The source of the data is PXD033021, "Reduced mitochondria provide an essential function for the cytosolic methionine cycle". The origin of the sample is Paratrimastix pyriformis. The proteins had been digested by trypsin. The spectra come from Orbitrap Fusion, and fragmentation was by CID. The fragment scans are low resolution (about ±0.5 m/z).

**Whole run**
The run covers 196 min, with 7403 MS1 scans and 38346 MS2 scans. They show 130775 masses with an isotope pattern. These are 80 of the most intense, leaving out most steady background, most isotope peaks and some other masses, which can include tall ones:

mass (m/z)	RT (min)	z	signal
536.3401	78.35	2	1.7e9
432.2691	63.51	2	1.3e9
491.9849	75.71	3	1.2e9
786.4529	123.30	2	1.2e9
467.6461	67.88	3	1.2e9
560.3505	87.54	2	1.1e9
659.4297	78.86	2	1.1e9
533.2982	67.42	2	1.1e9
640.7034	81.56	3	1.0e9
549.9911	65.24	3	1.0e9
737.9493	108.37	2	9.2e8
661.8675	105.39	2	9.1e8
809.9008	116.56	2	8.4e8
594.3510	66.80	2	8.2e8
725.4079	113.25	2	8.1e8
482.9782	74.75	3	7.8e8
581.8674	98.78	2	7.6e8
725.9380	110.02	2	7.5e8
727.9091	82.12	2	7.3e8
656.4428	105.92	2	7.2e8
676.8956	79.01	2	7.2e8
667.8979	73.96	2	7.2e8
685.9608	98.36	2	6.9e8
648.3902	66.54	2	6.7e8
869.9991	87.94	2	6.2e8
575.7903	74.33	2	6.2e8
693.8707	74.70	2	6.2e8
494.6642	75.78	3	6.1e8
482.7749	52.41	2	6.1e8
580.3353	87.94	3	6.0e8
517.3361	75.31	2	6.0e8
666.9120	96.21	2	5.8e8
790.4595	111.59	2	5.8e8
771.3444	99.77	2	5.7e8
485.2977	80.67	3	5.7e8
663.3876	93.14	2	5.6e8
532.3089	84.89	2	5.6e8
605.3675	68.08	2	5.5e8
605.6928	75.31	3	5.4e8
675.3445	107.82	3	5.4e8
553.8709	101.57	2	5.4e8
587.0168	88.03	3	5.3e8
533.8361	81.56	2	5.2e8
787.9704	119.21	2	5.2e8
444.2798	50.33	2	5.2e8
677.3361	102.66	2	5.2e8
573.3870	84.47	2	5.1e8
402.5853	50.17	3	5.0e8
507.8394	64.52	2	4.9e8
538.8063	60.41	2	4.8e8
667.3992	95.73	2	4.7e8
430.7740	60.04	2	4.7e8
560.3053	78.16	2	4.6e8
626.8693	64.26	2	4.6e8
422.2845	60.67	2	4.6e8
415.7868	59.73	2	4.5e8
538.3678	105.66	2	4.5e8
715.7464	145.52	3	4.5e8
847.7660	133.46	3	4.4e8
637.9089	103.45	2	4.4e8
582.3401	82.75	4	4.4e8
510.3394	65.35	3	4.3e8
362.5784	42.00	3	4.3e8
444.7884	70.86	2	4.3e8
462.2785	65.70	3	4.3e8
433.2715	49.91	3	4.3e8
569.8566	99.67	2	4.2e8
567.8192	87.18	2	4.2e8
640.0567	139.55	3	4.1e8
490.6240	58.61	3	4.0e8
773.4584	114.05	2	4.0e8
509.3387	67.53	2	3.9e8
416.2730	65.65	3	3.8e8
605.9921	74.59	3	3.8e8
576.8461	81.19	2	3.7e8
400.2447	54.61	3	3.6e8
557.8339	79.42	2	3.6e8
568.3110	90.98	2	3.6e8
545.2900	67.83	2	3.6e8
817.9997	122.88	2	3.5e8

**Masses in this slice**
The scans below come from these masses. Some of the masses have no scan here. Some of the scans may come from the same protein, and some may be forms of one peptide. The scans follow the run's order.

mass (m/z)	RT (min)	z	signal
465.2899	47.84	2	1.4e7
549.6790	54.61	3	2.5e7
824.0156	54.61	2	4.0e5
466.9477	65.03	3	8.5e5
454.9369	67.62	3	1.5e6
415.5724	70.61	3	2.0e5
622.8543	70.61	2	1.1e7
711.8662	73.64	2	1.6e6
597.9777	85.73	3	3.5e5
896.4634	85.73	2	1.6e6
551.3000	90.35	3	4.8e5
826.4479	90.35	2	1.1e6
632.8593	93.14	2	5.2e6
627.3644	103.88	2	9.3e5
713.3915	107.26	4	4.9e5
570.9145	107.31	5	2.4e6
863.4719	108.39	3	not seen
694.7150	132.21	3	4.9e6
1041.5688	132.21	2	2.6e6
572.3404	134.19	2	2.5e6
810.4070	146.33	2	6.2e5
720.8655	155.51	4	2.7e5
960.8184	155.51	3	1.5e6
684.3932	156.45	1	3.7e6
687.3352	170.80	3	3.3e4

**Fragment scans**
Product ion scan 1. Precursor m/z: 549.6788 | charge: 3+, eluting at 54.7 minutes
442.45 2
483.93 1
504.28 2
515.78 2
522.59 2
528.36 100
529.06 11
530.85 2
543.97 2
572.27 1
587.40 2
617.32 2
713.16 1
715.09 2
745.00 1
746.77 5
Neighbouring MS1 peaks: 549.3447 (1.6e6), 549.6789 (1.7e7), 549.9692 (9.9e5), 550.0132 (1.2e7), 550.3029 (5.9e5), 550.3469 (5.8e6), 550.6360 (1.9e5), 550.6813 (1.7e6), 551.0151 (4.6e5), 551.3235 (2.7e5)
Assignment: [+229.1629]-K[+229.1629]PAQM[+15.9949]LQK[+229.1629] (0.90)
Peak assignments: {"530.85": "y7++", "587.40": "b1"}

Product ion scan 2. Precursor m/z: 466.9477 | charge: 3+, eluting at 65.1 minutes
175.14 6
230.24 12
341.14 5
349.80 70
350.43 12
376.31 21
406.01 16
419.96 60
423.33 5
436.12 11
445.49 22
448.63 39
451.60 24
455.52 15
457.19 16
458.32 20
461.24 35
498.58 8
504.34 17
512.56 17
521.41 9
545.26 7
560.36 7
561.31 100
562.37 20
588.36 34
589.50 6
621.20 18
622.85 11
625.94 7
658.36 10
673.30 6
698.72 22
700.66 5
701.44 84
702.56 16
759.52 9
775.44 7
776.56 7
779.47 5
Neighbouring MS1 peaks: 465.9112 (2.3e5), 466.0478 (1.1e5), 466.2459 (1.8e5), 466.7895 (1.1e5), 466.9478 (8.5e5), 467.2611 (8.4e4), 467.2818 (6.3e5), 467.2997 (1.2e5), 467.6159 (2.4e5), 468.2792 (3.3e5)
Assignment: [+229.1629]-LNMIHGQK[+229.1629] (0.99)
Peak assignments: {"376.31": "y1", "504.34": "y2", "561.31": "y3", "349.80": "y4++", "457.19": "b2", "588.36": "b3", "701.44": "b4", "419.96": "b5++", "448.63": "b6++", "512.56": "b7++", "560.36": "a3", "461.24": "prec-H2O+++", "562.37": "y3 iso1", "589.50": "b3 iso1", "702.56": "b4 iso1"}

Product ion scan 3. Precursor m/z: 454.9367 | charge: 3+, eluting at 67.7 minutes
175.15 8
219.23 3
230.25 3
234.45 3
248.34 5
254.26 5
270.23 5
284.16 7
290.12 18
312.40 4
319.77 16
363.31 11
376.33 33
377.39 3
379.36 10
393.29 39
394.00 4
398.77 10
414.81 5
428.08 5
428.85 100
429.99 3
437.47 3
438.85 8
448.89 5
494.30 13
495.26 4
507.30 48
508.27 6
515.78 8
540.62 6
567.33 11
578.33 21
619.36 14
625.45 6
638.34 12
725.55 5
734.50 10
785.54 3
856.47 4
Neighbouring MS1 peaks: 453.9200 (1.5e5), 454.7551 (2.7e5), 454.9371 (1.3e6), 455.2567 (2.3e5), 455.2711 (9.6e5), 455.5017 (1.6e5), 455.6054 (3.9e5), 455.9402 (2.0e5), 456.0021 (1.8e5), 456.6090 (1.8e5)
Assignment: [+229.1629]-HTVAFAMK[+229.1629] (0.99)
Peak assignments: {"376.33": "y1", "507.30": "y2", "254.26": "y2++", "578.33": "y3", "290.12": "y3++", "725.55": "y4", "363.31": "y4++", "398.77": "y5++", "567.33": "b3", "284.16": "b3++", "638.34": "b4", "319.77": "b4++", "785.54": "b5", "393.29": "b5++", "856.47": "b6", "428.85": "b6++", "494.30": "b7++", "377.39": "y1 iso1", "508.27": "y2 iso1"}

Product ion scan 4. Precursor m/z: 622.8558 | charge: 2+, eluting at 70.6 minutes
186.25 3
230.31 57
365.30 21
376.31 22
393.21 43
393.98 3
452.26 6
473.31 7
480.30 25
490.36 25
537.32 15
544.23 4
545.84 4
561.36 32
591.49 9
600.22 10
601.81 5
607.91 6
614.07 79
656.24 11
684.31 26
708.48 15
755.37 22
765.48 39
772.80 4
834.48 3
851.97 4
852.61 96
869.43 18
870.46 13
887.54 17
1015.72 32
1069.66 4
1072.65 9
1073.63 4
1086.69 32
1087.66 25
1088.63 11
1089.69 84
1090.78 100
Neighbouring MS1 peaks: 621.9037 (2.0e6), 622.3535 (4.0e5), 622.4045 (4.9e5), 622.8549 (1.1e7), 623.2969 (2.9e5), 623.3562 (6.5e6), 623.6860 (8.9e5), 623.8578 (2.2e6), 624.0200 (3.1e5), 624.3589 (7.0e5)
Assignment: [+229.1629]-YSGFANK[+229.1629] (0.99)
Peak assignments: {"376.31": "y1", "490.36": "y2", "561.36": "y3", "708.48": "y4", "765.48": "y5", "852.61": "y6", "393.21": "b1", "480.30": "b2", "537.32": "b3", "684.31": "b4", "755.37": "b5", "869.43": "b6", "473.31": "y2-NH3", "544.23": "y3-NH3", "834.48": "y6-H2O", "365.30": "a1", "452.26": "a2", "614.07": "prec-H2O++"}

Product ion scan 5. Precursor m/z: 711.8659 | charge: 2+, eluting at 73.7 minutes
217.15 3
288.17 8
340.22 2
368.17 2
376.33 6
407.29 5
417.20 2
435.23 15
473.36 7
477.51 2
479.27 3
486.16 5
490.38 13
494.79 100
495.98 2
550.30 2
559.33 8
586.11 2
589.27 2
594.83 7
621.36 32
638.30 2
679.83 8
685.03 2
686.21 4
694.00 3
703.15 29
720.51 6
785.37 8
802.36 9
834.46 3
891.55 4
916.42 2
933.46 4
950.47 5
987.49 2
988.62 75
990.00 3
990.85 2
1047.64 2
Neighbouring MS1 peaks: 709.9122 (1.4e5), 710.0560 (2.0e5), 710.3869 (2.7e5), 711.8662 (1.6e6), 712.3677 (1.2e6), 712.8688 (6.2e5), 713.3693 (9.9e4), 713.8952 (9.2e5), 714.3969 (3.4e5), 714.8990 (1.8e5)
Assignment: FSAEPGNVMNK[+229.1629] (0.99)
Peak assignments: {"376.33": "y1", "490.38": "y2", "621.36": "y3", "720.51": "y4", "834.46": "y5", "891.55": "y6", "988.62": "y7", "494.79": "y7++", "559.33": "y8++", "594.83": "y9++", "638.30": "y10++", "435.23": "b4", "589.27": "b6", "802.36": "b8", "933.46": "b9", "473.36": "y2-NH3", "217.15": "b2-H2O", "288.17": "b3-H2O", "417.20": "b4-H2O", "785.37": "b8-NH3", "916.42": "b9-NH3", "407.29": "a4", "703.15": "prec-H2O++"}

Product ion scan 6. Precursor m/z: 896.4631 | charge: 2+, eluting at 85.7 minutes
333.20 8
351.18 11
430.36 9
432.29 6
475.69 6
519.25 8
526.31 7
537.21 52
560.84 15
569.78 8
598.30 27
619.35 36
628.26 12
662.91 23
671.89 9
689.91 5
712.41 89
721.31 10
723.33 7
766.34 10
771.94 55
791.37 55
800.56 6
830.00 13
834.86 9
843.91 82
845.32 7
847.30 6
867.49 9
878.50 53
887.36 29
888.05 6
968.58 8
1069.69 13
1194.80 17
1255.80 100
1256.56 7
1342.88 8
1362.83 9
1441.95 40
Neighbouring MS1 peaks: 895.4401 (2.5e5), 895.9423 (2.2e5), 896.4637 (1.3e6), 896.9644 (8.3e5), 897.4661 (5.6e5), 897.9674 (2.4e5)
Assignment: [+229.1629]-AEPAPATTTSVSVTGSS (0.99)
Peak assignments: {"351.18": "y4", "537.21": "y6", "723.33": "y8", "1194.80": "y13", "1362.83": "y15", "430.36": "b2", "598.30": "b4", "766.34": "b6", "867.49": "b7", "968.58": "b8", "1069.69": "b9", "1255.80": "b11", "1342.88": "b12", "1441.95": "b13", "333.20": "y4-H2O", "432.29": "y5-H2O", "519.25": "y6-H2O", "887.36": "prec-H2O++"}

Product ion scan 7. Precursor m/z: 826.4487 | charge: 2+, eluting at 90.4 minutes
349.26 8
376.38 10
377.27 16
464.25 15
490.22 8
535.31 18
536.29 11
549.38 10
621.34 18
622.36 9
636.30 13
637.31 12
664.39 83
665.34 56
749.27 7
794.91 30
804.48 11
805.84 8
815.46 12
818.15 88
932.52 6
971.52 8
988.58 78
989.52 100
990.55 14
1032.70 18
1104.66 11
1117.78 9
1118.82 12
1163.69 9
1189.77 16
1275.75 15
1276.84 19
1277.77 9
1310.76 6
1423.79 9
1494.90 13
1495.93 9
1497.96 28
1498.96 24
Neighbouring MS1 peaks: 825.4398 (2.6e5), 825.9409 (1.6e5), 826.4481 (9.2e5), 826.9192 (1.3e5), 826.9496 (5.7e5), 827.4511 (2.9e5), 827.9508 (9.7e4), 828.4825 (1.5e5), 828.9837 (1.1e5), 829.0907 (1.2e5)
Relative to scan 5, the neutral mass is about 229.17 Da heavier. The peaks in common include that scan's y1, y2, y3 and y7. Moved by the same mass: scan 5's b4 to 664.39.
Assignment: [+229.1629]-FSAEPGNVMNK[+229.1629] (0.99)
Peak assignments: {"376.38": "y1", "490.22": "y2", "621.34": "y3", "988.58": "y7", "1117.78": "y8", "1275.75": "y10", "377.27": "b1", "464.25": "b2", "535.31": "b3", "664.39": "b4", "932.52": "b7", "971.52": "y7-NH3", "349.26": "a1", "636.30": "a4", "622.36": "y3 iso1"}

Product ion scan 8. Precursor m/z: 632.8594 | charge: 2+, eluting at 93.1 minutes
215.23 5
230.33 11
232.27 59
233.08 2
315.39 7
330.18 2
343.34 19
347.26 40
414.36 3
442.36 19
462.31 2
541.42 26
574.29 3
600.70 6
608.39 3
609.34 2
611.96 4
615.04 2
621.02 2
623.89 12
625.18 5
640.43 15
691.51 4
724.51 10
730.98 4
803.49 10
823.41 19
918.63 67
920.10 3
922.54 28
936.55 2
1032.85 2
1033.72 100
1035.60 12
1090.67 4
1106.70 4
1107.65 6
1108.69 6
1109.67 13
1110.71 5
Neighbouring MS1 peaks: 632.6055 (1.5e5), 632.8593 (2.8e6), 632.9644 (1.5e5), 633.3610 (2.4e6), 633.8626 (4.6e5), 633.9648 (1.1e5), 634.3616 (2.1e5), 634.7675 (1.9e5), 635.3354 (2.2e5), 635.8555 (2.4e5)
Assignment: [+229.1629]-LVVVYDDGR (0.99)
Peak assignments: {"232.27": "y2", "347.26": "y3", "462.31": "y4", "625.18": "y5", "724.51": "y6", "823.41": "y7", "922.54": "y8", "343.34": "b1", "442.36": "b2", "541.42": "b3", "640.43": "b4", "803.49": "b5", "918.63": "b6", "1033.72": "b7", "1090.67": "b8", "215.23": "y2-NH3", "330.18": "y3-NH3", "608.39": "y5-NH3", "315.39": "a1", "414.36": "a2", "623.89": "prec-H2O++"}

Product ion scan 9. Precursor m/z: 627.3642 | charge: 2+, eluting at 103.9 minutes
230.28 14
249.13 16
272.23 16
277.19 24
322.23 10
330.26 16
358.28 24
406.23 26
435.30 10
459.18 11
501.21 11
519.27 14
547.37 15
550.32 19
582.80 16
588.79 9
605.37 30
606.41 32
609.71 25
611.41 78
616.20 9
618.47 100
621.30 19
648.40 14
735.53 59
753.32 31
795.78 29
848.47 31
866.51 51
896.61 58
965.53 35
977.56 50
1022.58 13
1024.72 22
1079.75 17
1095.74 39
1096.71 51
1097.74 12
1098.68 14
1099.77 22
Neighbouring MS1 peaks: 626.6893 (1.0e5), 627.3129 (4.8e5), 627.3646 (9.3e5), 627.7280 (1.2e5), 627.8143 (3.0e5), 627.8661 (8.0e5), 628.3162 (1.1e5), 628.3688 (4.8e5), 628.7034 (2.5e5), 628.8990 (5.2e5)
Assignment: [+229.1629]-QTFFLVGGR (0.99)
Peak assignments: {"501.21": "y5", "648.40": "y6", "896.61": "y8", "358.28": "b1", "459.18": "b2", "606.41": "b3", "753.32": "b4", "866.51": "b5", "965.53": "b6", "1022.58": "b7", "1079.75": "b8", "272.23": "y3-NH3", "735.53": "b4-H2O", "848.47": "b5-H2O", "330.26": "a1", "618.47": "prec-H2O++"}

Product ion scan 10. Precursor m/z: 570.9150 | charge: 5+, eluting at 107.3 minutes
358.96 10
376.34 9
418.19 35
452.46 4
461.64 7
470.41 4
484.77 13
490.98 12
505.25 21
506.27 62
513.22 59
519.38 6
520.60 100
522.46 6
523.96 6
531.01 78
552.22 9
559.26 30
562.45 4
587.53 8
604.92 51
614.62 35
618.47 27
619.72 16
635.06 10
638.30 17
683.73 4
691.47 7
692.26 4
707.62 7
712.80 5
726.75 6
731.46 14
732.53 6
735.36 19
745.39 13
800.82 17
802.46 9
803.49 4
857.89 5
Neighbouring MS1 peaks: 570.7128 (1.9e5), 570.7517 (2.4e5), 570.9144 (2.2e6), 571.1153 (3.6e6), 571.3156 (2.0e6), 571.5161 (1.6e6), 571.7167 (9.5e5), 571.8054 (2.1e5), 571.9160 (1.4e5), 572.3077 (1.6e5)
Assignment: [+229.1629]-K[+229.1629]EWHPDMSLEEAHALLEK[+229.1629] (0.99)
Peak assignments: {"376.34": "y1", "505.25": "y2", "618.47": "y3", "731.46": "y4", "802.46": "y5", "470.41": "y6++", "635.06": "y9++", "691.47": "y10++", "800.82": "y12++", "857.89": "y13++", "604.92": "y14+++", "587.53": "b1", "358.96": "b2++", "520.60": "b4++", "614.62": "b11+++", "638.30": "b12+++", "745.39": "b15+++", "735.36": "b8++ or y11++", "732.53": "y4 iso1", "803.49": "y5 iso1"}

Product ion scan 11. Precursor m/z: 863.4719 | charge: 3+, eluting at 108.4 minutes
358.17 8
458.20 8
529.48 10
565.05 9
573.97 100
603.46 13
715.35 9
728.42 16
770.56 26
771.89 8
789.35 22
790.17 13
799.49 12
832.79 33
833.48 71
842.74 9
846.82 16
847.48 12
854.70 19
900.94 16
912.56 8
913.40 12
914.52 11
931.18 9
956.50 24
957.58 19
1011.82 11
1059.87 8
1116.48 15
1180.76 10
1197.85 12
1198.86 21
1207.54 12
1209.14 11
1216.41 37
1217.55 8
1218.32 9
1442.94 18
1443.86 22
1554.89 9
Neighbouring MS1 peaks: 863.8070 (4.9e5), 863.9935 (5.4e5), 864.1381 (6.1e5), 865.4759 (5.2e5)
Assignment: [+229.1629]-QIQEALVAMNDK[+229.1629]PAGFGQGR (0.90)
Peak assignments: {"789.35": "y8", "573.97": "y9++", "931.18": "y16++", "1059.87": "y18++", "1116.48": "y19++", "358.17": "b1", "728.42": "b4", "799.49": "b5", "912.56": "b6", "1011.82": "b7", "1442.94": "b11", "900.94": "b12++", "1207.54": "b19++", "603.46": "y6-H2O", "1198.86": "b19-H2O++", "790.17": "y8 iso1"}

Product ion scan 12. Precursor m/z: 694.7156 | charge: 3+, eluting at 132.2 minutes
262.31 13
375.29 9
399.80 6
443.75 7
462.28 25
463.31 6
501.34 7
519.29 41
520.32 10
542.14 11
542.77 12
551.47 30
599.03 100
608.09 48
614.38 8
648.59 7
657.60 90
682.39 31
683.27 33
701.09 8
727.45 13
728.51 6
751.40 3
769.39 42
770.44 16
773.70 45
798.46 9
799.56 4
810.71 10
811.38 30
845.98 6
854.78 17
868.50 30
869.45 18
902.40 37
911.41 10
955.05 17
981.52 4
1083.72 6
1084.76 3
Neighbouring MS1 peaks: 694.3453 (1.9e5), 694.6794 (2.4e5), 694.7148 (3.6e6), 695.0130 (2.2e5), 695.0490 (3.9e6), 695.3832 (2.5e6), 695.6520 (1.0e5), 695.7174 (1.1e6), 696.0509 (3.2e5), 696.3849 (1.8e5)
Assignment: [+229.1629]-DGVLIASDTLVSYGSLSR (0.99)
Peak assignments: {"262.31": "y2", "375.29": "y3", "462.28": "y4", "519.29": "y5", "682.39": "y6", "769.39": "y7", "868.50": "y8", "981.52": "y9", "501.34": "b3", "614.38": "b4", "727.45": "b5", "798.46": "b6", "399.80": "b6++", "551.47": "b9++", "608.09": "b10++", "657.60": "b11++", "701.09": "b12++", "811.38": "b14++", "854.78": "b15++", "911.41": "b16++", "751.40": "y7-H2O", "648.59": "b11-H2O++", "773.70": "b13-H2O++", "542.77": "b9-H2O++ or b9-NH3++", "599.03": "b10-H2O++ or y11++", "463.31": "y4 iso1", "520.32": "y5 iso1", "728.51": "b5 iso1", "770.44": "y7 iso1", "799.56": "b6 iso1"}

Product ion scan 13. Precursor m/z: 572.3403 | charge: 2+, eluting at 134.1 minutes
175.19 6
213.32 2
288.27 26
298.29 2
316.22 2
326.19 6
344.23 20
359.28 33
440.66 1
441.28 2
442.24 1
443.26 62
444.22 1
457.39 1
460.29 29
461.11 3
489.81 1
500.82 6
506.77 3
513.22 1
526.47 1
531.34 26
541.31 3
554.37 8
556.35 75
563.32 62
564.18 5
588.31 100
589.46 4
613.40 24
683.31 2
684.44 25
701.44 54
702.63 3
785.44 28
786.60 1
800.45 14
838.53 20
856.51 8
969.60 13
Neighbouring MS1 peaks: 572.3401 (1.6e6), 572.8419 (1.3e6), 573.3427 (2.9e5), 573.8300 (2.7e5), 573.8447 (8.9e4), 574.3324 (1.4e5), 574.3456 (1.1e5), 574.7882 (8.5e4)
Assignment: [+42.0106]-TSLVLGATALR (0.99)
Peak assignments: {"175.19": "y1", "288.27": "y2", "359.28": "y3", "460.29": "y4", "531.34": "y5", "588.31": "y6", "701.44": "y7", "800.45": "y8", "500.82": "y10++", "344.23": "b3", "443.26": "b4", "556.35": "b5", "613.40": "b6", "684.44": "b7", "785.44": "b8", "856.51": "b9", "969.60": "b10", "683.31": "y7-H2O", "326.19": "b3-H2O", "838.53": "b9-H2O", "316.22": "a3", "563.32": "prec-H2O++", "444.22": "b4 iso1", "461.11": "y4 iso1", "589.46": "y6 iso1", "702.63": "y7 iso1", "786.60": "b8 iso1"}

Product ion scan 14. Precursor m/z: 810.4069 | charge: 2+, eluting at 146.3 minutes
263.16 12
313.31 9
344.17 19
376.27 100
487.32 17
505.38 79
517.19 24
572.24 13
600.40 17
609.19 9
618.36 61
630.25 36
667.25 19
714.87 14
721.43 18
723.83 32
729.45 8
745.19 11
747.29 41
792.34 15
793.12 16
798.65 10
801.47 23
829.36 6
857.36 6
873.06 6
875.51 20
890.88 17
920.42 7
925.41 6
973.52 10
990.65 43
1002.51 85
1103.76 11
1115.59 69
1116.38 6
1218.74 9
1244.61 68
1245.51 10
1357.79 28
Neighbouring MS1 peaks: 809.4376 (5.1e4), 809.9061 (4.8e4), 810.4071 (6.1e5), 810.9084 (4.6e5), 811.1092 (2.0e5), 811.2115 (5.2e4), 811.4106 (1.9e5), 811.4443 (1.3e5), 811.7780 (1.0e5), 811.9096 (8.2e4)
Assignment: [+42.0106]-MIDDLDQELEK[+229.1629] (0.99)
Peak assignments: {"376.27": "y1", "505.38": "y2", "618.36": "y3", "747.29": "y4", "875.51": "y5", "990.65": "y6", "1103.76": "y7", "1218.74": "y8", "667.25": "y9++", "723.83": "y10++", "517.19": "b4", "630.25": "b5", "745.19": "b6", "1002.51": "b8", "1115.59": "b9", "1244.61": "b10", "487.32": "y2-H2O", "600.40": "y3-H2O", "729.45": "y4-H2O", "857.36": "y5-H2O", "973.52": "y6-NH3", "714.87": "y10-H2O++", "801.47": "prec-H2O++", "1245.51": "b10 iso1"}

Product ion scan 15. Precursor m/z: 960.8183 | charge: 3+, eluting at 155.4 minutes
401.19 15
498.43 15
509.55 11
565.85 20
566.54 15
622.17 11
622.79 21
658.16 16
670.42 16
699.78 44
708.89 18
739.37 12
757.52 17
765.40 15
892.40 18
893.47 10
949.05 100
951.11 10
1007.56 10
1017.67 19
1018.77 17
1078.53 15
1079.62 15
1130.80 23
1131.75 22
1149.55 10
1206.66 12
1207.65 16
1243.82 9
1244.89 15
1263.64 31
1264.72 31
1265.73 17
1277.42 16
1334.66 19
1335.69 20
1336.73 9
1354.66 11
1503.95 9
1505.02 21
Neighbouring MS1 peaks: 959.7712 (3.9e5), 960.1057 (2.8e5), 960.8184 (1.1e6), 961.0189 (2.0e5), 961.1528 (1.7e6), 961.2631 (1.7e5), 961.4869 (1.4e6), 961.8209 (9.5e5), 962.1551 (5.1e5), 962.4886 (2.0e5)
Assignment: [+229.1629]-VLEVSPYIIATMAGGAADC[+57.0215]AYWHR (0.99)
Peak assignments: {"498.43": "y3", "892.40": "y6", "1007.56": "y7", "1078.53": "y8", "1149.55": "y9", "1206.66": "y10", "1263.64": "y11", "1334.66": "y12", "622.17": "y17+++", "670.42": "b4", "757.52": "b5", "1017.67": "b7", "509.55": "b7++", "1130.80": "b8", "1243.82": "b9", "658.16": "b10++", "893.47": "y6 iso1", "1264.72": "y11 iso1", "1335.69": "y12 iso1"}

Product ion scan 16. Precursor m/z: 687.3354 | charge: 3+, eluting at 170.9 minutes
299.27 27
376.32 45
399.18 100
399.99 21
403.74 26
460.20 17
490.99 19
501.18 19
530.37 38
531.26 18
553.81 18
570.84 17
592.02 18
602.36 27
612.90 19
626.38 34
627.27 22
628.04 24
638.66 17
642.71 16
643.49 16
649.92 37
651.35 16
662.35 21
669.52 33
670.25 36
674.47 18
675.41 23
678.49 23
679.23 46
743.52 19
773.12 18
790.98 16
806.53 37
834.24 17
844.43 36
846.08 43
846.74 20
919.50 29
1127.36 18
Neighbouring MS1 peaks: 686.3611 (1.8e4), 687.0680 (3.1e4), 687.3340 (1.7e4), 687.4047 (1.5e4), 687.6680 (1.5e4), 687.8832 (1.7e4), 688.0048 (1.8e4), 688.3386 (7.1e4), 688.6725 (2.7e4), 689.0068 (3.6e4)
Assignment: unassigned

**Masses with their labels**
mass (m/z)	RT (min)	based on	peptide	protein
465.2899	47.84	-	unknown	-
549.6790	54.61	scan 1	[+229.1629]-K[+229.1629]PAQM[+15.9949]LQK[+229.1629]	Ribosomal protein L28 (A0ABQ8UG46)
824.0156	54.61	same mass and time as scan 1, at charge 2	[+229.1629]-K[+229.1629]PAQM[+15.9949]LQK[+229.1629]	Ribosomal protein L28 (A0ABQ8UG46)
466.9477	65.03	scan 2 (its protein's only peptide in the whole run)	[+229.1629]-LNMIHGQK[+229.1629]	BIVM-ERCC5 protein (A0ABQ8UUZ5) (rests on one peptide)
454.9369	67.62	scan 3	[+229.1629]-HTVAFAMK[+229.1629]	Ribosomal protein L28 (A0ABQ8UG46)
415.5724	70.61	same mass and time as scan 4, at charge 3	[+229.1629]-YSGFANK[+229.1629]	Ribosomal protein L28 (A0ABQ8UG46)
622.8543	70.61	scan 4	[+229.1629]-YSGFANK[+229.1629]	Ribosomal protein L28 (A0ABQ8UG46)
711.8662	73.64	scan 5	FSAEPGNVMNK[+229.1629]	Ribosomal protein L28 (A0ABQ8UG46)
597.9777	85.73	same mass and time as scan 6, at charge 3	[+229.1629]-AEPAPATTTSVSVTGSS	Proteasome subunit beta (A0ABQ8URA7)
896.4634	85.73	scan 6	[+229.1629]-AEPAPATTTSVSVTGSS	Proteasome subunit beta (A0ABQ8URA7)
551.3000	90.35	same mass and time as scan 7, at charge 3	[+229.1629]-FSAEPGNVMNK[+229.1629]	Ribosomal protein L28 (A0ABQ8UG46)
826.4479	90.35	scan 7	[+229.1629]-FSAEPGNVMNK[+229.1629]	Ribosomal protein L28 (A0ABQ8UG46)
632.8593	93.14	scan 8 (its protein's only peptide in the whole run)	[+229.1629]-LVVVYDDGR	Vacuolar protein sorting-associated protein 16 (A0ABQ8UMW3) (rests on one peptide)
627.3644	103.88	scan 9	[+229.1629]-QTFFLVGGR	Ufm1-specific protease 2 (A0ABQ8USA4)
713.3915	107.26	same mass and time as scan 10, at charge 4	[+229.1629]-K[+229.1629]EWHPDMSLEEAHALLEK[+229.1629]	Proteasome subunit beta (A0ABQ8UJX6)
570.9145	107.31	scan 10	[+229.1629]-K[+229.1629]EWHPDMSLEEAHALLEK[+229.1629]	Proteasome subunit beta (A0ABQ8UJX6)
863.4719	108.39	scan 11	[+229.1629]-QIQEALVAMNDK[+229.1629]PAGFGQGR	Ufm1-specific protease 2 (A0ABQ8USA4)
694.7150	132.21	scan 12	[+229.1629]-DGVLIASDTLVSYGSLSR	Proteasome subunit beta (A0ABQ8UJX6)
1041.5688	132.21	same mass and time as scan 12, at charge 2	[+229.1629]-DGVLIASDTLVSYGSLSR	Proteasome subunit beta (A0ABQ8UJX6)
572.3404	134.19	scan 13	[+42.0106]-TSLVLGATALR	Ufm1-specific protease 2 (A0ABQ8USA4)
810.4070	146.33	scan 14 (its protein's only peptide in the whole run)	[+42.0106]-MIDDLDQELEK[+229.1629]	CCR4-NOT transcription complex subunit 10 (A0ABQ8UF71) (rests on one peptide)
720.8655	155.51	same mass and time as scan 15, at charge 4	[+229.1629]-VLEVSPYIIATMAGGAADC[+57.0215]AYWHR	Proteasome subunit beta (A0ABQ8URA7)
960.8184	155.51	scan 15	[+229.1629]-VLEVSPYIIATMAGGAADC[+57.0215]AYWHR	Proteasome subunit beta (A0ABQ8URA7)
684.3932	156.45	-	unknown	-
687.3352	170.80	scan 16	unknown	-

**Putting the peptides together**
- Scans 1, 3, 4, 5 and 7: 4 peptides of Ribosomal protein L28 (PAPYR_7201, A0ABQ8UG46). These scans cover residues 25-35, 40-46, 59-66 and 74-81 of its 130 residues.
- Scans 6 and 15: 2 peptides of Proteasome subunit beta (PAPYR_3641, A0ABQ8URA7). These scans cover residues 59-82 and 263-279 of its 279 residues.
- Scans 9, 11 and 13: 3 peptides of Ufm1-specific protease 2 (PAPYR_4349, A0ABQ8USA4). These scans cover residues 2-12, 20-28 and 481-500 of its 639 residues.
- Scans 10 and 12: 2 peptides of Proteasome subunit beta (PAPYR_6071, A0ABQ8UJX6). These scans cover residues 25-42 and 158-175 of its 224 residues.